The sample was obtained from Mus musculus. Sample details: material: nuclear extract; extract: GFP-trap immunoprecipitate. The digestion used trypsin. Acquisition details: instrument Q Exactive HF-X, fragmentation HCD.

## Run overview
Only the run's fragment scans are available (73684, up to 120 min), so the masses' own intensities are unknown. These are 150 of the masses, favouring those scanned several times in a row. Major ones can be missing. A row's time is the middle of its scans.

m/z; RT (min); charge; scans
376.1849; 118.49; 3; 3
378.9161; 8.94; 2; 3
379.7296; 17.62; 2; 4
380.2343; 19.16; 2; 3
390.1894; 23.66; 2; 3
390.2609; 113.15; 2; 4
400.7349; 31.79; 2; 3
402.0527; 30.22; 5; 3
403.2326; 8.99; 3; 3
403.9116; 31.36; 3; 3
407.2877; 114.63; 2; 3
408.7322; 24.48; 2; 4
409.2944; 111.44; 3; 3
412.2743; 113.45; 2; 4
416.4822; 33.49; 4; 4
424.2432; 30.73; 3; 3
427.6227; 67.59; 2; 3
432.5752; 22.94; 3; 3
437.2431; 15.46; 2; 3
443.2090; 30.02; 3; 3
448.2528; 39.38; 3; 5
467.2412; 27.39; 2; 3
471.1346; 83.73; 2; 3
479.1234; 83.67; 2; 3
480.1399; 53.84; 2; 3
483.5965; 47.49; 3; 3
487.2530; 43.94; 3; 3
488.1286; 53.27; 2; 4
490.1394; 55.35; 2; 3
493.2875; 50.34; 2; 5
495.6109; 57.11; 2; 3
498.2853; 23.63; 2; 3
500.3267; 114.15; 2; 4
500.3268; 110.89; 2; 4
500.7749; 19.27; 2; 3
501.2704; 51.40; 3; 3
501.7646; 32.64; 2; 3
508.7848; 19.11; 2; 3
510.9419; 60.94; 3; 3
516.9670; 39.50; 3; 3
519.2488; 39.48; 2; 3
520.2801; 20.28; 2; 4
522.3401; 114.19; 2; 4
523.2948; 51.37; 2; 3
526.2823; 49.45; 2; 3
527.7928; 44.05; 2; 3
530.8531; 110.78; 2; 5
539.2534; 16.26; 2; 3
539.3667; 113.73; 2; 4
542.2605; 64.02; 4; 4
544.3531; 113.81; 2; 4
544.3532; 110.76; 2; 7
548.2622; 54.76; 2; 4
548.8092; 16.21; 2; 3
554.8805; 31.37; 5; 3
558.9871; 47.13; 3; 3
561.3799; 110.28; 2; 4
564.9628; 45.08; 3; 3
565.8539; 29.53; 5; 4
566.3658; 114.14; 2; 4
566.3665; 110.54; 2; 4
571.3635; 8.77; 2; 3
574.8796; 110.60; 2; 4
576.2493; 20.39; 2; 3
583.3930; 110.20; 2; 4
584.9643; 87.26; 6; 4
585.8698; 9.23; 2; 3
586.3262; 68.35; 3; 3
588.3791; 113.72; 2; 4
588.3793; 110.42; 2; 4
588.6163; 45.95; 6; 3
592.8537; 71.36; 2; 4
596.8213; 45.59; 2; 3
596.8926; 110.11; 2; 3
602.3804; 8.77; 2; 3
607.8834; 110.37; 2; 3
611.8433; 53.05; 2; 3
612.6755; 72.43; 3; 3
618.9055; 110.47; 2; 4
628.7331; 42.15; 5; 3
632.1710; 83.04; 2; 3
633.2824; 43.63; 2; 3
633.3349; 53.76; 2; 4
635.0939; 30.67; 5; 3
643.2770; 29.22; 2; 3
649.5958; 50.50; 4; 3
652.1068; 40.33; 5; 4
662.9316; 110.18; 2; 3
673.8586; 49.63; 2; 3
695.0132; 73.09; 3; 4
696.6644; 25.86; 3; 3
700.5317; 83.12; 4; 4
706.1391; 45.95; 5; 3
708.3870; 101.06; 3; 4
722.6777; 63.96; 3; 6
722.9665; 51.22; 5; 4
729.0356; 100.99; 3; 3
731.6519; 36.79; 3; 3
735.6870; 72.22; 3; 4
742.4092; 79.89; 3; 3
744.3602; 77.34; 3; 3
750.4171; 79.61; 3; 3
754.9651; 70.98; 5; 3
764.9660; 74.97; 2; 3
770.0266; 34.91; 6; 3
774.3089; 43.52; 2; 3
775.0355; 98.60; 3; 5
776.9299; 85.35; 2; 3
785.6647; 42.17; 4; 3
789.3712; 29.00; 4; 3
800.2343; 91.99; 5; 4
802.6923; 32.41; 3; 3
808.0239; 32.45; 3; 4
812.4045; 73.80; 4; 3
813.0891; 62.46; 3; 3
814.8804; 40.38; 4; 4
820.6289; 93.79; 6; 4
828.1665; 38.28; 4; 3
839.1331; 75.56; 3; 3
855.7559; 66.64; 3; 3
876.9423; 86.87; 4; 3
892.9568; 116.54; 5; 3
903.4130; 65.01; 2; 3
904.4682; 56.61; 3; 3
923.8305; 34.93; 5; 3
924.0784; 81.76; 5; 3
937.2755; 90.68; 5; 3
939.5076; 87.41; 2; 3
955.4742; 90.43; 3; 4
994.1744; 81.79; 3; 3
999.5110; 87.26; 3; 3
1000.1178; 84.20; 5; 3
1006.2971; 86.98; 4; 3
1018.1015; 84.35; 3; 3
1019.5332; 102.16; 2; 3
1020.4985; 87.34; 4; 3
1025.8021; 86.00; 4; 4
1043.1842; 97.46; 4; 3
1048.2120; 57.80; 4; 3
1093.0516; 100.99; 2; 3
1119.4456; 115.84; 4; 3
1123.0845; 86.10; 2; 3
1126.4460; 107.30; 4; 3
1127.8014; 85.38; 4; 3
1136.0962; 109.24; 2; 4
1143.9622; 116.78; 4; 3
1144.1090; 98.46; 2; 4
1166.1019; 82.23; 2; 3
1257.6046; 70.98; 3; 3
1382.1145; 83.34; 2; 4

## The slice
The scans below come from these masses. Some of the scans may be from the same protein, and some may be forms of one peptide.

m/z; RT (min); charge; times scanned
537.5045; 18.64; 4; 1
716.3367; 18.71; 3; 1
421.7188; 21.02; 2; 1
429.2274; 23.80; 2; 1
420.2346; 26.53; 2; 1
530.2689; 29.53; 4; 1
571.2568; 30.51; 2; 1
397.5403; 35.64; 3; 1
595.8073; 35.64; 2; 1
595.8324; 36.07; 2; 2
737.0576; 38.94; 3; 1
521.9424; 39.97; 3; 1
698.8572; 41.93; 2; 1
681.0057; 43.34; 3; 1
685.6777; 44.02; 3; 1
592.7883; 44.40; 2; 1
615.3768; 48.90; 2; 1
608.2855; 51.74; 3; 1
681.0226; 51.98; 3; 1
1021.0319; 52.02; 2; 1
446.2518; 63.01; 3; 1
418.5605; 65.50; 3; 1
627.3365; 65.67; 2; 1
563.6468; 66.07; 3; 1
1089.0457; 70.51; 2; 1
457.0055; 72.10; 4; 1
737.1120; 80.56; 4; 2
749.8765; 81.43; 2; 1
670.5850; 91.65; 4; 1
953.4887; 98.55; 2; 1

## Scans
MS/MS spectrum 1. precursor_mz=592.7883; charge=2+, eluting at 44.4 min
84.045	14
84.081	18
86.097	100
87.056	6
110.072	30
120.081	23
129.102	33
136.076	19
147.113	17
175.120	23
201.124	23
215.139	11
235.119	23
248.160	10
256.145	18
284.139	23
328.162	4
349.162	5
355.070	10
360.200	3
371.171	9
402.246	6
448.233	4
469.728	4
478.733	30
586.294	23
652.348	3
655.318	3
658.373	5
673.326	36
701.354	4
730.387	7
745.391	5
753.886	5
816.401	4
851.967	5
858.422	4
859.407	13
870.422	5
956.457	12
Candidates, best first:
  EVPWSPEQGR: 99%
Source protein: Zinc finger protein 263 (Znf263, Q8CF60)
Ions assigned: 84.045: imm E-H2O | 175.120: y1 | 201.124: a2 | 328.162: y6-H2O(2+) | 360.200: y3 | 371.171: internal PWS | 469.728: y8-H2O(2+) | 478.733: y8(2+) | 586.294: y5 | 655.318: y6-H2O | 673.326: y6 | 859.407: y7 | 956.457: y8

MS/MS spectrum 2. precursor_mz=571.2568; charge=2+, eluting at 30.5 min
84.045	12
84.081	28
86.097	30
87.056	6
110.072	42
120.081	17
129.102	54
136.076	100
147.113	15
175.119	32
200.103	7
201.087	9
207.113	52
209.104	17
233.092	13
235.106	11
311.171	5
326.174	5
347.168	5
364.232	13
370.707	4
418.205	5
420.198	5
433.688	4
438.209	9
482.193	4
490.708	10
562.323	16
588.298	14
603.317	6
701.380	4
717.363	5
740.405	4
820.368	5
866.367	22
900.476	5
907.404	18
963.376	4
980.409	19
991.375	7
Candidates, best first:
  SFSCNSNLNR: 99%
Source protein: Zinc finger protein 263 (Znf263, Q8CF60)
Ions assigned: 86.097: imm L/I | 87.056: imm N | 120.081: imm F | 175.119: y1 | 207.113: a2 | 235.106: b2 | 603.317: y5 | 717.363: y6 | 820.368: y7 | 907.404: y8

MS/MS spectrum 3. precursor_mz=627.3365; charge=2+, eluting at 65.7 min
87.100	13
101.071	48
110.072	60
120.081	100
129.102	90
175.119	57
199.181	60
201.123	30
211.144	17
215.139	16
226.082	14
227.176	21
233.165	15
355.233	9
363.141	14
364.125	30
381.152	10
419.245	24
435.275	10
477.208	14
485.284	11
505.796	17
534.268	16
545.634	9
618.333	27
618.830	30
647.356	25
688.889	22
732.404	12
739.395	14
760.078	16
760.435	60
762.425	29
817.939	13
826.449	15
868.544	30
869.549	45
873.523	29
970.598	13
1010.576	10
Candidates, best first:
  QDHLLLDMLR: 99%
Source protein: Serine-protein kinase ATM (Atm, Q62388)
Ions assigned: 101.071: a1 | 110.072: imm H | 175.119: y1 | 199.181: internal LL-CO | 226.082: b2-H2O | 227.176: internal LL | 363.141: b3-H2O | 364.125: b3-NH3 | 381.152: b3 | 419.245: y3 | 477.208: b4-NH3 | 505.796: y8(2+) | 534.268: y4 | 618.333: p-H2O(2+) | 618.830: p-NH3(2+) | 647.356: y5 | 760.435: y6 | 873.523: y7 | 1010.576: y8

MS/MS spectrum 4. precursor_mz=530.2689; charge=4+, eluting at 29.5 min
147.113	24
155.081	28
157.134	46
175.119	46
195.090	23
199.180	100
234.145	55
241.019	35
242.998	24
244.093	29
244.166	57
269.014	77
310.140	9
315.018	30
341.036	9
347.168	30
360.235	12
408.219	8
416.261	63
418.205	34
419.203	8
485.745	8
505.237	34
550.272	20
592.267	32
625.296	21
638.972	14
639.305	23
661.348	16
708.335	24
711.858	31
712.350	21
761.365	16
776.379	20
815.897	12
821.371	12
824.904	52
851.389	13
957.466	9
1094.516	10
Candidates, best first:
  LIQDPETVQHLDRHSDSK: 90%
Source protein: Serine-protein kinase ATM (Atm, Q62388)
Ions assigned: 147.113: y1 | 199.180: a2 | 234.145: y2 | 550.272: y14(3+) | 711.858: y12(2+) | 776.379: y13(2+) | 815.897: y14-H2O(2+) | 824.904: y14(2+) | 957.466: y8

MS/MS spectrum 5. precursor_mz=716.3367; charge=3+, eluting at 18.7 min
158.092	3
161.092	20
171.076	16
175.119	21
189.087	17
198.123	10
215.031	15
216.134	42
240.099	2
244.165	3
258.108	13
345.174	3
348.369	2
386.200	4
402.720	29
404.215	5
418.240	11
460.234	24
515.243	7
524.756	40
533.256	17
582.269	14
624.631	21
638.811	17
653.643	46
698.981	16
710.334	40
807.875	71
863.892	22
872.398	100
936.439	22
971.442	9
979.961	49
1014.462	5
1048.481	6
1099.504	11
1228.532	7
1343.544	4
Candidates, best first:
  STSKENSHLDEDRTEAATR: 99%
Source protein: Serine-protein kinase ATM (Atm, Q62388)
Ions assigned: 158.092: y1-NH3 | 161.092: a2 | 171.076: b2-H2O | 175.119: y1 | 189.087: b2 | 198.123: internal SK-H2O | 216.134: internal SK | 258.108: b3-H2O | 345.174: internal SKE | 386.200: b4-H2O | 402.720: y7(2+) | 404.215: b4 | 418.240: y4 | 460.234: y8(2+) | 515.243: b5-H2O | 524.756: y9(2+) | 533.256: b5 | 582.269: y10(2+) | 624.631: y16(3+) | 638.811: y11(2+) | 653.643: y17(3+) | 710.334: p-H2O(3+) | 807.875: y14(2+) | 863.892: y15-NH3(2+) | 872.398: y15(2+) | 971.442: y17-NH3(2+) | 979.961: y17(2+) | 1099.504: b10

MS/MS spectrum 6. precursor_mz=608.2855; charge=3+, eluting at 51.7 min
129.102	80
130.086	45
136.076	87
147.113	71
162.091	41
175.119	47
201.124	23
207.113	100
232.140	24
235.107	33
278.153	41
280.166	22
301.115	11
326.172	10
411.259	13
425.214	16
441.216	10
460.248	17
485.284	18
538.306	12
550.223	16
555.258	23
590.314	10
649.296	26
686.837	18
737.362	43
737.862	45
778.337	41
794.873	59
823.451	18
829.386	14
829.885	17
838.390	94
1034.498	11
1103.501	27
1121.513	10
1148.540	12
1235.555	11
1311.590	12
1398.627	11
Candidates, best first:
  FSDTQYQRIENYMK: 99%
Source protein: Serine-protein kinase ATM (Atm, Q62388)
Ions assigned: 129.102: y1-H2O | 130.086: y1-NH3 | 136.076: imm Y | 147.113: y1 | 207.113: a2 | 235.107: b2 | 278.153: y2 | 441.216: y3 | 555.258: y4 | 686.837: y10(2+) | 737.362: y11(2+) | 737.862: y11(2+) 13C | 794.873: y12(2+) | 829.386: y13-H2O(2+) | 829.885: y13-NH3(2+) | 838.390: y13(2+)

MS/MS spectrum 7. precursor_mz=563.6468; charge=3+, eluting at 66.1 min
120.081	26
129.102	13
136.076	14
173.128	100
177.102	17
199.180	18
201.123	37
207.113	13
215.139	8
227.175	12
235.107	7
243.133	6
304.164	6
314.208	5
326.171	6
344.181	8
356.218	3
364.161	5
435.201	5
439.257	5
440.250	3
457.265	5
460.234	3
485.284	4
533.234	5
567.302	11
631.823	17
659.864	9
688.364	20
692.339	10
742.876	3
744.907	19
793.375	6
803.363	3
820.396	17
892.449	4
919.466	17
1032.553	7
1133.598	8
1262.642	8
Candidates, best first:
  TVILETLVQKEMER: 99%
Source protein: Serine-protein kinase ATM (Atm, Q62388)
Ions assigned: 173.128: a2 | 199.180: internal IL-CO | 201.123: b2 | 215.139: internal TL | 227.175: internal IL | 243.133: internal LE | 304.164: y2 | 314.208: b3 | 326.171: internal LET-H2O | 344.181: internal LET | 356.218: internal ILE | 435.201: y3 | 457.265: internal ILET | 460.234: y7(2+) | 567.302: y9(2+) | 631.823: y10(2+) | 688.364: y11(2+) | 692.339: y5 | 744.907: y12(2+) | 803.363: y6-NH3 | 820.396: y6 | 919.466: y7 | 1032.553: y8 | 1133.598: y9 | 1262.642: y10

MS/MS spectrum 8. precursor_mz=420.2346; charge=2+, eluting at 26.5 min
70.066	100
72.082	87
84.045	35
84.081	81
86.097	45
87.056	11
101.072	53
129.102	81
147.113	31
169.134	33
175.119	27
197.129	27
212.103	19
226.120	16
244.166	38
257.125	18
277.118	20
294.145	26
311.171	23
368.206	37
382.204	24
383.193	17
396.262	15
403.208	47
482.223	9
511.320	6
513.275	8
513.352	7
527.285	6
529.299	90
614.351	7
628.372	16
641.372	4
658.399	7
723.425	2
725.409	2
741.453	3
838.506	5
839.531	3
Candidates, best first:
  NPVPGVEK: 95%
Source protein: Zinc finger protein 263 (Znf263, Q8CF60)
Ions assigned: 70.066: imm P | 72.082: imm V | 84.045: imm E-H2O | 84.081: imm K-NH3 | 87.056: a1 | 129.102: y1-H2O | 147.113: y1 | 212.103: b2 | 294.145: b3-NH3 | 311.171: b3 | 383.193: internal PGVE | 529.299: y5 | 628.372: y6

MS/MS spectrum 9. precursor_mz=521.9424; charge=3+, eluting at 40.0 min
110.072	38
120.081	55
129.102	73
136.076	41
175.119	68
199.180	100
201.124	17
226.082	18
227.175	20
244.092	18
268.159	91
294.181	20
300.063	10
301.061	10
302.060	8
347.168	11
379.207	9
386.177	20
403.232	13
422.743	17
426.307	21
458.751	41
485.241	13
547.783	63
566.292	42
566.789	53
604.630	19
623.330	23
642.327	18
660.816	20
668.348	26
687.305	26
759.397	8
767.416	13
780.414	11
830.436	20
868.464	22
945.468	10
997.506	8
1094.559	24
Candidates, best first:
  LIQDPETVQHLDR: 99%
Source protein: Serine-protein kinase ATM (Atm, Q62388)
Ions assigned: 110.072: imm H | 175.119: y1 | 199.180: a2 | 227.175: b2 | 379.207: internal QHL | 403.232: y3 | 547.783: y9(2+) | 660.816: y11-NH3(2+) | 668.348: y5 | 767.416: y6 | 868.464: y7 | 997.506: y8 | 1094.559: y9

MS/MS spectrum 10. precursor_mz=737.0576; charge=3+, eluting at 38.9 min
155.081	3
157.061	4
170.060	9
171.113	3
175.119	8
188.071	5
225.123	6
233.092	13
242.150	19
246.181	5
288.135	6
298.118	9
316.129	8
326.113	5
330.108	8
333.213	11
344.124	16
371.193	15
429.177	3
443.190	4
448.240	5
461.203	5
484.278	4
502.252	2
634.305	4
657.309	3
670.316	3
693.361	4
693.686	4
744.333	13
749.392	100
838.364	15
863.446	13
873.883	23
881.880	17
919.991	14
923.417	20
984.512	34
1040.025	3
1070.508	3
Candidates, best first:
  LQELLDPSPQRDSQAVKER: 90%
Source protein: Zinc finger protein 263 (Znf263, Q8CF60)
Ions assigned: 171.113: internal AV | 175.119: y1 | 225.123: b2-NH3 | 242.150: b2 | 371.193: b3 | 484.278: b4 | 749.392: y13(2+) | 863.446: y15(2+) | 919.991: y16(2+) | 984.512: y17(2+) | 1040.025: y18-NH3(2+)

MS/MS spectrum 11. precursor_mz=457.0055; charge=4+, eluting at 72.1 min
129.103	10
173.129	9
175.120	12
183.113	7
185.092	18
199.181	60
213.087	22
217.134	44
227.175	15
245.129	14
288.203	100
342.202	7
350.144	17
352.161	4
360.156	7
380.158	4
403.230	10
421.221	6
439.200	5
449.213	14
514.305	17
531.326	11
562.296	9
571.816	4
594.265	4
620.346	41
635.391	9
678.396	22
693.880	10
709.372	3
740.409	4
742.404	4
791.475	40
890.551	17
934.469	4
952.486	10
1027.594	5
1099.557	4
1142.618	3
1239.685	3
Candidates, best first:
  LLDPFPDHVIFKDLR: 99%
Source protein: Serine-protein kinase ATM (Atm, Q62388)
Ions assigned: 175.120: y1 | 185.092: internal DP-CO | 199.181: a2 | 213.087: internal DP | 217.134: internal PF-CO | 227.175: b2 | 245.129: internal PF | 288.203: y2 | 342.202: b3 | 350.144: internal PDH | 352.161: internal DHV | 360.156: internal DPF | 403.230: y3 | 449.213: internal PDHV | 514.305: y8(2+) | 531.326: y4 | 562.296: internal PDHVI | 571.816: y9(2+) | 594.265: internal PFPDH | 620.346: y10(2+) | 678.396: y5 | 693.880: y11(2+) | 742.404: y12(2+) | 791.475: y6 | 890.551: y7 | 1239.685: y10

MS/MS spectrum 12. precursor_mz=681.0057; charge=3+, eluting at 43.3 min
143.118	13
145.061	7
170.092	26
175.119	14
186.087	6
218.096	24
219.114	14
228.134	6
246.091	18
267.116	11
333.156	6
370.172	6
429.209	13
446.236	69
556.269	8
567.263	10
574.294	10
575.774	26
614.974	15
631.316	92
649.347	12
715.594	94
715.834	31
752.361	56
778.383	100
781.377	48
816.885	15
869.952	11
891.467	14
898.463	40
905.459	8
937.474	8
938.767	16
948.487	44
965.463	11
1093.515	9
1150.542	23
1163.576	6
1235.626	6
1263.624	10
Candidates, best first:
  NMGPRPGAPSQGLFGQPSSR: 99%
Source protein: Nuclear receptor coactivator 5 (Ncoa5, Q91W39)
Ions assigned: 175.119: y1 | 186.087: internal QG | 218.096: a2 | 246.091: b2 | 333.156: internal FGQ | 370.172: internal PSQG | 429.209: y4-NH3 | 446.236: y4 | 556.269: b5 | 567.263: b12-NH3(2+) | 574.294: y5 | 575.774: b12(2+) | 631.316: y6 | 778.383: y7 | 781.377: b8 | 869.952: y17(2+) | 891.467: y8 | 898.463: y18(2+) | 948.487: y9 | 965.463: b10 | 1093.515: b11 | 1150.542: b12 | 1163.576: y11 | 1235.626: a13 | 1263.624: b13

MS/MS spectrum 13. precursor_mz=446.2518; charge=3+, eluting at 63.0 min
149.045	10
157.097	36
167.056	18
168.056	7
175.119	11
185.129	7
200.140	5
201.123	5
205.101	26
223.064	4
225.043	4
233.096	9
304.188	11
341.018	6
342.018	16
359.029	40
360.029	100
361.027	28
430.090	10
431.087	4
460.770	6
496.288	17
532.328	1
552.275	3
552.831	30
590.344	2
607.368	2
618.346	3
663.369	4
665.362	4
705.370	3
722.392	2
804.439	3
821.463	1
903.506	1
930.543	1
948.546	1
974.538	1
Candidates, best first:
  TMLAVVDYLRR: 99%
Source protein: Serine-protein kinase ATM (Atm, Q62388)
Ions assigned: 175.119: y1 | 205.101: a2 | 233.096: b2 | 304.188: y4(2+) | 460.770: y7(2+) | 496.288: y8(2+) | 552.831: y9(2+) | 590.344: y4-NH3 | 607.368: y4 | 618.346: y10(2+) | 705.370: y5-NH3 | 722.392: y5 | 804.439: y6-NH3 | 821.463: y6 | 903.506: y7-NH3 | 974.538: y8-NH3

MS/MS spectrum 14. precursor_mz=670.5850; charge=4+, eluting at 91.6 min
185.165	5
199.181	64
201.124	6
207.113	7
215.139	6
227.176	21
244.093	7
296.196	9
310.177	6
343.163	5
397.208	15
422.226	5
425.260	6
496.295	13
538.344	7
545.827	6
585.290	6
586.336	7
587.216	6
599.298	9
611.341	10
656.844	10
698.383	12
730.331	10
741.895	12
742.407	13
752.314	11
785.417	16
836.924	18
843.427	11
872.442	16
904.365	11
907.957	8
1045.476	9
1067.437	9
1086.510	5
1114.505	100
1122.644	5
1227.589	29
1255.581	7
Candidates, best first:
  FDDGAVFLAACSSGDTDEVLKLLHR: 90%
Source protein: Protein phosphatase 1 regulatory subunit 12A (Ppp1r12a, Q9DBR7)
Ions assigned: 244.093: internal DGA | 343.163: internal DGAV | 425.260: y3 | 538.344: y4 | 698.383: y12(2+) | 741.895: y13(2+) | 752.314: b7 | 785.417: y14(2+) | 836.924: y15(2+) | 872.442: y16(2+) | 907.957: y17(2+) | 1122.644: y9

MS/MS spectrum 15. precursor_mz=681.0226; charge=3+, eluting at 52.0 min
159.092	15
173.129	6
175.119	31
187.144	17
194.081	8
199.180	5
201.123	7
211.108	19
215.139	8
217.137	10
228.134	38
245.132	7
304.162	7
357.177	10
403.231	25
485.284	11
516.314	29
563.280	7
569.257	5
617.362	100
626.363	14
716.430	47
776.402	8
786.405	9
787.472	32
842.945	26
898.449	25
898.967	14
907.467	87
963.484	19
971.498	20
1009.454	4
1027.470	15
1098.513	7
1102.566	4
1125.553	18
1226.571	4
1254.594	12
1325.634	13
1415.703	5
Candidates, best first:
  VQELRPESGEEAVTLVER: 99%
Source protein: Zinc finger protein 263 (Znf263, Q8CF60)
Ions assigned: 173.129: internal VT-CO | 175.119: y1 | 187.144: internal TL-CO | 201.123: internal VT | 211.108: b2-NH3 | 215.139: internal TL | 228.134: b2 | 304.162: y2 | 357.177: b3 | 403.231: y3 | 516.314: y4 | 563.280: b10(2+) | 617.362: y5 | 626.363: b5 | 716.430: y6 | 786.405: y14(2+) | 787.472: y7 | 842.945: y15(2+) | 907.467: y16(2+) | 971.498: y17(2+) | 1102.566: y10 | 1125.553: b10 | 1254.594: b11 | 1325.634: b12 | 1415.703: y13

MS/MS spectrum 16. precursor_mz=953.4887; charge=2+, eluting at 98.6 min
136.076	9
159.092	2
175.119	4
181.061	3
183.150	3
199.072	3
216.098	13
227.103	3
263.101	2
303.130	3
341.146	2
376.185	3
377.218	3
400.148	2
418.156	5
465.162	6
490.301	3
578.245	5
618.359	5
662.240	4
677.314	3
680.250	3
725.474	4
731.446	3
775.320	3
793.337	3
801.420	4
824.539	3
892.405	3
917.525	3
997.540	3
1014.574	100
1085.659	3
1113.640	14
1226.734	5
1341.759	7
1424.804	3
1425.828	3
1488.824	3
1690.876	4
Candidates, best first:
  SQSDFDLVPWLQITTR: 99%
Source protein: Serine-protein kinase ATM (Atm, Q62388)
Ions assigned: 159.092: imm W | 175.119: y1 | 199.072: b2-NH3 | 216.098: b2 | 263.101: internal DF | 303.130: b3 | 376.185: internal FDL | 377.218: y3 | 400.148: b4-H2O | 418.156: b4 | 465.162: internal SDFD | 490.301: y4 | 618.359: y5 | 662.240: b6-H2O | 680.250: b6 | 731.446: y6 | 775.320: b7-H2O | 793.337: b7 | 892.405: b8 | 917.525: y7 | 997.540: y8-NH3 | 1014.574: y8 | 1113.640: y9 | 1226.734: y10 | 1341.759: y11 | 1488.824: y12 | 1690.876: y14

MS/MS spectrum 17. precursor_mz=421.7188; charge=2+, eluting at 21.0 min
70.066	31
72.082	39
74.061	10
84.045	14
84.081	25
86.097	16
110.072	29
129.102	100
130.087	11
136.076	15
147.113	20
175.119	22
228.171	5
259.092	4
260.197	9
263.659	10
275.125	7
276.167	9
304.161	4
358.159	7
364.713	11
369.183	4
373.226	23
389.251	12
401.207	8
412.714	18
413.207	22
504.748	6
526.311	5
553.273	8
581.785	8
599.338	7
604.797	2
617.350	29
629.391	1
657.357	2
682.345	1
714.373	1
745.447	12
Candidates, best first:
  QGMHLTR: 99%
Source protein: Zinc finger protein 263 (Znf263, Q8CF60)
Ions assigned: 74.061: imm T | 84.045: imm Q-NH3 | 86.097: imm L/I | 110.072: imm H | 175.119: y1 | 263.659: y4(2+) | 276.167: y2 | 389.251: y3 | 412.714: p-H2O(2+) | 413.207: p-NH3(2+) | 526.311: y4 | 657.357: y5 | 714.373: y6

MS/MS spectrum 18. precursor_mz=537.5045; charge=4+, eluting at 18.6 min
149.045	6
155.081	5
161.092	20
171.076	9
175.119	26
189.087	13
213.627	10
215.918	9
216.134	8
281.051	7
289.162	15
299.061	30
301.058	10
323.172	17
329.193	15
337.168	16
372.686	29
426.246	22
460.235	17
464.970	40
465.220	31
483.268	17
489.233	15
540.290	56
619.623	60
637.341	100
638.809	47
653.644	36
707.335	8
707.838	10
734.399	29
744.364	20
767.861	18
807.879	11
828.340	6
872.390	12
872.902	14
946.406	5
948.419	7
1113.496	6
The same neutral mass as scan 5, in a different charge state and at about the same time. Shared peaks include scan 5's b2, y1, y8(2+), y11(2+), y14(2+), y15(2+) and y17(3+).
Candidates, best first:
  STSKENSHLDEDRTEAATR: 90%
Source protein: Serine-protein kinase ATM (Atm, Q62388)
Ions assigned: 161.092: a2 | 171.076: b2-H2O | 175.119: y1 | 189.087: b2 | 329.193: y3-H2O | 460.235: y8(2+) | 638.809: y11(2+) | 653.644: y17(3+) | 707.335: y12(2+) | 707.838: y12(2+) 13C | 807.879: y14(2+) | 872.390: y15(2+)

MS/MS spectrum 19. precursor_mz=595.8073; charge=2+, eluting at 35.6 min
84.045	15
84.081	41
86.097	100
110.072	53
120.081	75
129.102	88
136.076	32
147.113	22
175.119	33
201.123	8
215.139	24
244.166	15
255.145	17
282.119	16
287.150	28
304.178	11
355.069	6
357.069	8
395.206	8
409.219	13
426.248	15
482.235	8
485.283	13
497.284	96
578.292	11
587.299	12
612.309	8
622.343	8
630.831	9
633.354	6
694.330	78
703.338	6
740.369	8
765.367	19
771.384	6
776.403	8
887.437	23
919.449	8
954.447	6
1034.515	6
Candidates, best first:
  FRFQDAPGPR: 99%
Source protein: Zinc finger protein 263 (Znf263, Q8CF60)
Ions assigned: 84.045: imm Q-NH3 | 120.081: imm F | 175.119: y1 | 255.145: y2-NH3 | 287.150: b2-NH3 | 304.178: b2 | 409.219: y4-NH3 | 426.248: y4 | 497.284: y5 | 587.299: p-NH3(2+) | 612.309: y6 | 694.330: b5 | 740.369: y7 | 765.367: b6 | 887.437: y8 | 919.449: b8

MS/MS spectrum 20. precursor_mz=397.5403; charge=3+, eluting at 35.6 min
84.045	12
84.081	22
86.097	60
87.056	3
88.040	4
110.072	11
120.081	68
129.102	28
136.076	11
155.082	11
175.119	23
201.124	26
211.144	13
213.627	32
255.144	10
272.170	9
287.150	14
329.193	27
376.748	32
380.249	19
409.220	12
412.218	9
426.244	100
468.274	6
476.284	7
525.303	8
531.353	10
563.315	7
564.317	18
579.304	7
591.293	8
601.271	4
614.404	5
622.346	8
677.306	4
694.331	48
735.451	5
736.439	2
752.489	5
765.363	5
The same neutral mass as scan 19, in a different charge state and at about the same time. Shared peaks include scan 19's b5, b6, y1 and y4.
Candidates, best first:
  FRFQDAPGPR: 99%
Source protein: Zinc finger protein 263 (Znf263, Q8CF60)
Ions assigned: 84.045: imm Q-NH3 | 88.040: imm D | 120.081: imm F | 155.082: internal PG | 175.119: y1 | 213.627: y4(2+) | 255.144: y2-NH3 | 272.170: y2 | 287.150: b2-NH3 | 329.193: y3 | 409.220: y4-NH3 | 426.244: y4 | 579.304: b4 | 677.306: b5-NH3 | 694.331: b5 | 765.363: b6

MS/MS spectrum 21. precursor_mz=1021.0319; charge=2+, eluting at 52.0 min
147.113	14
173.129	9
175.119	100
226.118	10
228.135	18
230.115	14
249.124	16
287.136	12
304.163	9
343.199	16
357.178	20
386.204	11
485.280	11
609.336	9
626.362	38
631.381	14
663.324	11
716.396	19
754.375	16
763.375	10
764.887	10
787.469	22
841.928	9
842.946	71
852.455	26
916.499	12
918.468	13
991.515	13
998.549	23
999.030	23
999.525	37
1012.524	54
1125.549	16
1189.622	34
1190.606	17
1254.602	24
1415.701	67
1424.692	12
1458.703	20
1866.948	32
The same neutral mass as scan 15, at another charge and at about the same time. Shared peaks include scan 15's b5, b10, b11, y1, y2, y7, y13 and y15(2+).
Candidates, best first:
  VQELRPESGEEAVTLVER: 99%
Source protein: Zinc finger protein 263 (Znf263, Q8CF60)
Ions assigned: 175.119: y1 | 228.135: b2 | 287.136: y2-NH3 | 304.163: y2 | 357.178: b3 | 386.204: y3-NH3 | 609.336: b5-NH3 | 626.362: b5 | 663.324: b12(2+) | 754.375: b14-H2O(2+) | 763.375: b14(2+) | 787.469: y7 | 842.946: y15(2+) | 852.455: b7 | 916.499: y8 | 1012.524: p-NH3(2+) | 1125.549: b10 | 1189.622: y11 | 1254.602: b11 | 1415.701: y13 | 1424.692: b13 | 1866.948: b17

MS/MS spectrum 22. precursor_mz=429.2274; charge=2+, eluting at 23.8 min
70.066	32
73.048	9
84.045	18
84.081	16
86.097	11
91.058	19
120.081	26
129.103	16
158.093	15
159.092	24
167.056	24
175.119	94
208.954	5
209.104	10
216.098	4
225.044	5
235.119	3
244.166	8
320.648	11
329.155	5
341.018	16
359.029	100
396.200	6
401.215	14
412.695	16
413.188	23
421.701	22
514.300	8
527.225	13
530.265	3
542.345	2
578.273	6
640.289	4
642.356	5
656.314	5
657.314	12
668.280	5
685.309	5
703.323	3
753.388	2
Candidates, best first:
  NTQLPER: 50%
  something unlisted: 50%
Source protein: Serine-protein kinase ATM (Atm, Q62388), if the peptide is right
Ions assigned: 70.066: imm P | 84.045: imm E-H2O | 86.097: imm L/I | 158.093: y1-NH3 | 175.119: y1 | 216.098: b2 | 401.215: y3 | 514.300: y4 | 642.356: y5

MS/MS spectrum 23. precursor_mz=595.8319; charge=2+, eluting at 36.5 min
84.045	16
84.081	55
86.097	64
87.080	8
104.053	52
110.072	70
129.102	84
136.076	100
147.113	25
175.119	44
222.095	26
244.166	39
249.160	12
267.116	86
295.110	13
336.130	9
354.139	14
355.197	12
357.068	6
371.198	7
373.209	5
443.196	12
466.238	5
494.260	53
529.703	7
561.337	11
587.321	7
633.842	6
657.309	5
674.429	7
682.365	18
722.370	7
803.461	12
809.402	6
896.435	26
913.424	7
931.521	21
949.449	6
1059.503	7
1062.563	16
Candidates, best first:
  KMQEISSLVR: 99%
Source protein: Serine-protein kinase ATM (Atm, Q62388)
Ions assigned: 84.045: imm E-H2O | 84.081: imm K-NH3 | 86.097: imm L/I | 104.053: imm M | 175.119: y1 | 561.337: y5 | 587.321: p-NH3(2+) | 803.461: y7 | 931.521: y8 | 1062.563: y9
Another precursor seems to contribute: MYSSYSVEPK, 2+, precursor 595.77. Ions: 147.113: y1 | 244.166: y2 | 295.110: b2 | 373.209: y3 | 722.370: y6 | 809.402: y7 | 896.435: y8 | 1059.503: y9

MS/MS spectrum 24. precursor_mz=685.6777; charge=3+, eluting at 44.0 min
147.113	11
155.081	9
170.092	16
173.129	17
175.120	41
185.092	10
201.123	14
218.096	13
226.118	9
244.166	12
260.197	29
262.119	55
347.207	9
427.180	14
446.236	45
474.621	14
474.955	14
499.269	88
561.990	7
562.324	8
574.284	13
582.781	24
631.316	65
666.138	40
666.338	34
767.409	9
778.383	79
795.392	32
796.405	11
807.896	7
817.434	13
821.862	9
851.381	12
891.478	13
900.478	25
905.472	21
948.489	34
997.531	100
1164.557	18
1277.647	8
Compared with scan 12, this peptide measures about 14.02 Da heavier. The peaks in common include that scan's y1, y4, y6, y7 and y9. Moved by the same mass, divided by the ion's charge: scan 12's b8 to 795.392, b12 to 1164.557, b12(2+) to 582.781, b13 to 1277.647, y18(2+) to 905.472.
Candidates, best first:
  NMGPR(me)PGAPSQGLFGQPSSR: 80%
  something unlisted: 20%
Source protein: Nuclear receptor coactivator 5 (Ncoa5, Q91W39), if the peptide is right
Ions assigned: 155.081: internal GP | 175.120: y1 | 185.092: internal PS | 218.096: a2 | 226.118: internal QP | 446.236: y4 | 582.781: b12(2+) | 631.316: y6 | 666.338: y13(2+) | 778.383: y7 | 795.392: b8 | 905.472: y18(2+) | 948.489: y9 | 1164.557: b12 | 1277.647: b13

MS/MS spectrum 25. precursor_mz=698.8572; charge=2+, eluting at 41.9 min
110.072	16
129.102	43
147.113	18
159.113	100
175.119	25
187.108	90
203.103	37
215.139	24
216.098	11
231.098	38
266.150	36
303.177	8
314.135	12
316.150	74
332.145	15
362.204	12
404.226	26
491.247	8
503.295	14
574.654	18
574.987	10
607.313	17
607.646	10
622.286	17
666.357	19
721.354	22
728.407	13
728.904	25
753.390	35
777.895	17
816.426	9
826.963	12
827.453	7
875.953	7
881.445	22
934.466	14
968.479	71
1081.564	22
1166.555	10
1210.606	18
Candidates, best first:
  SVEISQSYVTQR: 99%
Source protein: Serine-protein kinase ATM (Atm, Q62388)
Ions assigned: 159.113: a2 | 175.119: y1 | 187.108: b2 | 216.098: internal SQ | 303.177: y2 | 316.150: b3 | 404.226: y3 | 503.295: y4 | 666.357: y5 | 753.390: y6 | 881.445: y7 | 968.479: y8 | 1081.564: y9 | 1210.606: y10

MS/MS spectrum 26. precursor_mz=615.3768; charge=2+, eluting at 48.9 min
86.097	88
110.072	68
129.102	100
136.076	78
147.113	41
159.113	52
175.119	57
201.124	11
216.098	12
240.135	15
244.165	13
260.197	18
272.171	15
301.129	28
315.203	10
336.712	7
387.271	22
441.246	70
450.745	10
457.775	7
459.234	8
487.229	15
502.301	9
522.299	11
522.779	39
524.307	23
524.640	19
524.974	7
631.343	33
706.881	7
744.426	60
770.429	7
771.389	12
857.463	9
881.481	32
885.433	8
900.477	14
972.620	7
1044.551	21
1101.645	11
Candidates, best first:
  KEQSLALSILK: 99%
Source protein: Serine-protein kinase ATM (Atm, Q62388)
Ions assigned: 86.097: imm L/I | 129.102: y1-H2O | 147.113: y1 | 240.135: b2-H2O | 260.197: y2 | 770.429: b7 | 857.463: b8 | 972.620: y9 | 1101.645: y10

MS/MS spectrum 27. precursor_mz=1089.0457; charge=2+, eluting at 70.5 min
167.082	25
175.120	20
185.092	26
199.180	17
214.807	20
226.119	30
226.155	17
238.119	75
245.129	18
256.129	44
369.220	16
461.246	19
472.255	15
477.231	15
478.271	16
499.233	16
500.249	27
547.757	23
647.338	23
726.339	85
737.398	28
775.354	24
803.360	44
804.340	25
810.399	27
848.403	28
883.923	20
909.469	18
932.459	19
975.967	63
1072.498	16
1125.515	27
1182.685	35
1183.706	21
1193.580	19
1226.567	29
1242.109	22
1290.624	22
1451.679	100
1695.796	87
Candidates, best first:
  ILPSAPFPQTGESDYLGTQR: 90%
Source protein: Forkhead box protein R2 (Foxr2, Q3UM89)
Ions assigned: 167.082: internal PS-H2O | 175.120: y1 | 185.092: internal PS | 199.180: a2 | 226.119: internal PQ | 238.119: internal PSA-H2O | 245.129: internal PF | 256.129: internal PSA | 461.246: y4 | 500.249: internal PSAPF | 726.339: y13(2+) | 737.398: y6 | 848.403: y15(2+) | 883.923: y16(2+) | 975.967: y18(2+) | 1125.515: y10 | 1226.567: y11 | 1451.679: y13 | 1695.796: y15

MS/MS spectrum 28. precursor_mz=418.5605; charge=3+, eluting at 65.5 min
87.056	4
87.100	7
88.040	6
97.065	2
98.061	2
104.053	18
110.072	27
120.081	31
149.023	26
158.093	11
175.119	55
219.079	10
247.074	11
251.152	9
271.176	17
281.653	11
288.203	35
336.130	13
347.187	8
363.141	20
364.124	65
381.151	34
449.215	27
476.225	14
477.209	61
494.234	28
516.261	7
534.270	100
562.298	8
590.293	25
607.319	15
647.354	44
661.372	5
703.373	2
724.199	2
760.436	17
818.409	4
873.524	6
The same neutral mass as scan 3, in a different charge state and at about the same time. The peaks in common include that scan's b3, y1, y4, y5, y6 and y7.
Candidates, best first:
  QDHLLLDMLR: 99%
Source protein: Serine-protein kinase ATM (Atm, Q62388)
Ions assigned: 88.040: imm D | 104.053: imm M | 110.072: imm H | 158.093: y1-NH3 | 175.119: y1 | 219.079: internal DM-CO | 247.074: internal DM | 251.152: internal HL | 271.176: y2-NH3 | 288.203: y2 | 363.141: b3-H2O | 364.124: b3-NH3 | 381.151: b3 | 476.225: b4-H2O | 477.209: b4-NH3 | 494.234: b4 | 516.261: y4-H2O | 534.270: y4 | 590.293: b5-NH3 | 607.319: b5 | 647.354: y5 | 703.373: b6-NH3 | 760.436: y6 | 818.409: b7-NH3 | 873.524: y7

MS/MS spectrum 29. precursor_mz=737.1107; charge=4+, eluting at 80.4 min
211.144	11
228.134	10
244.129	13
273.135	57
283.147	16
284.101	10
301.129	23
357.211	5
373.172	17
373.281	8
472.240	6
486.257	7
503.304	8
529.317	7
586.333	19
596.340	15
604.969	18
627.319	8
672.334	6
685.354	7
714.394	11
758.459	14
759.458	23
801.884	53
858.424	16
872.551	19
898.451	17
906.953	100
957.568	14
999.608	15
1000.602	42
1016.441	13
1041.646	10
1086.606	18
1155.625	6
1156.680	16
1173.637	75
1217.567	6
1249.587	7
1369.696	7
Candidates, best first:
  SGVLEWCTGTVPIGEYLVNSEDGAHRR: 90%
Source protein: Serine-protein kinase ATM (Atm, Q62388)
Ions assigned: 244.129: b3 | 357.211: b4 | 486.257: b5 | 596.340: y5 | 604.969: y16(3+) | 627.319: y11(2+) | 672.334: b6 | 801.884: y14(2+) | 858.424: y15(2+) | 906.953: y16(2+) | 1016.441: b10-H2O

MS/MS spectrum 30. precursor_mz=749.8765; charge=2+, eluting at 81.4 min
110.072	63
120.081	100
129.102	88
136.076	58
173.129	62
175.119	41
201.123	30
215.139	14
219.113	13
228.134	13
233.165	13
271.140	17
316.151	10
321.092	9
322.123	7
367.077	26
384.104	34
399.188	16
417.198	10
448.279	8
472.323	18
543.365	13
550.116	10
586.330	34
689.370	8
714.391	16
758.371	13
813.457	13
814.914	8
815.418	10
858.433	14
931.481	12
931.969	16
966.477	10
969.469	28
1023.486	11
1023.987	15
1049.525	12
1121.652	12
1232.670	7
Candidates, best first:
  DSLTLPFQFSSEK: 60%
  something unlisted: 40%
Source protein: Elongator complex protein 5 (Elp5, Q99L85), if the peptide is right
Ions assigned: 120.081: imm F | 129.102: y1-H2O | 316.151: b3 | 399.188: b4-H2O | 417.198: b4 | 969.469: y8 | 1049.525: b9

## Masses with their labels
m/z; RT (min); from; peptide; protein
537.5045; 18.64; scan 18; STSKENSHLDEDRTEAATR; Atm
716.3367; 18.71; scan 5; STSKENSHLDEDRTEAATR; Atm
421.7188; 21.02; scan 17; QGMHLTR; Znf263
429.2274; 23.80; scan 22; NTQLPER (uncertain); Atm, if the peptide is right
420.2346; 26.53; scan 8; NPVPGVEK; Znf263
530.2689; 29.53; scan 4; LIQDPETVQHLDRHSDSK; Atm
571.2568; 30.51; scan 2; SFSCNSNLNR; Znf263
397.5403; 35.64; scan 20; FRFQDAPGPR; Znf263
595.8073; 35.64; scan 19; FRFQDAPGPR; Znf263
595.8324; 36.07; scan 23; KMQEISSLVR; Atm
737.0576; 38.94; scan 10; LQELLDPSPQRDSQAVKER; Znf263
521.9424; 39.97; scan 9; LIQDPETVQHLDR; Atm
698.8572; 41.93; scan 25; SVEISQSYVTQR; Atm
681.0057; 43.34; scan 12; NMGPRPGAPSQGLFGQPSSR; Ncoa5
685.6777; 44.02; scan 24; NMGPR(me)PGAPSQGLFGQPSSR (uncertain); Ncoa5, if the peptide is right
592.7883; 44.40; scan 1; EVPWSPEQGR; Znf263
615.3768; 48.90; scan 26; KEQSLALSILK; Atm
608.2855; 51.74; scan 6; FSDTQYQRIENYMK; Atm
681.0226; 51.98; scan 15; VQELRPESGEEAVTLVER; Znf263
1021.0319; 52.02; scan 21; VQELRPESGEEAVTLVER; Znf263
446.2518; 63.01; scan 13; TMLAVVDYLRR; Atm
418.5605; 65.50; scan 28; QDHLLLDMLR; Atm
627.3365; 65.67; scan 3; QDHLLLDMLR; Atm
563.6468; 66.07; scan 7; TVILETLVQKEMER; Atm
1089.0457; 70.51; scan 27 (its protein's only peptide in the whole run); ILPSAPFPQTGESDYLGTQR; Foxr2 (rests on one peptide)
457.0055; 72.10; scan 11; LLDPFPDHVIFKDLR; Atm
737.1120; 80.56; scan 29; SGVLEWCTGTVPIGEYLVNSEDGAHRR; Atm
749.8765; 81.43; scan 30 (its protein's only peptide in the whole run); DSLTLPFQFSSEK (uncertain); Elp5, if the peptide is right (rests on one peptide)
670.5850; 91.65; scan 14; FDDGAVFLAACSSGDTDEVLKLLHR; Ppp1r12a
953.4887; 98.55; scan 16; SQSDFDLVPWLQITTR; Atm

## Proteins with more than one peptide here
- Scans 1, 2, 8, 10, 15, 17, 19, 20 and 21: 7 peptides of Zinc finger protein 263 (Znf263, Q8CF60). These scans cover residues 49-58, 103-120, 173-191, 293-300, 329-338, 470-479 and 583-589 of its 680 residues.
- Scans 3, 4, 5, 6, 7, 9, 11, 13, 16, 18, 23, 25, 26, 28 and 29: 13 peptides of Serine-protein kinase ATM (Atm, Q62388). These scans cover residues 33-50, 93-102, 363-374, 402-417, 895-904, 1567-1581, 1914-1924, 2237-2250, 2312-2322, 2403-2416, 2596-2614 and 2774-2800 of its 3066 residues. Scan 22 may belong here too.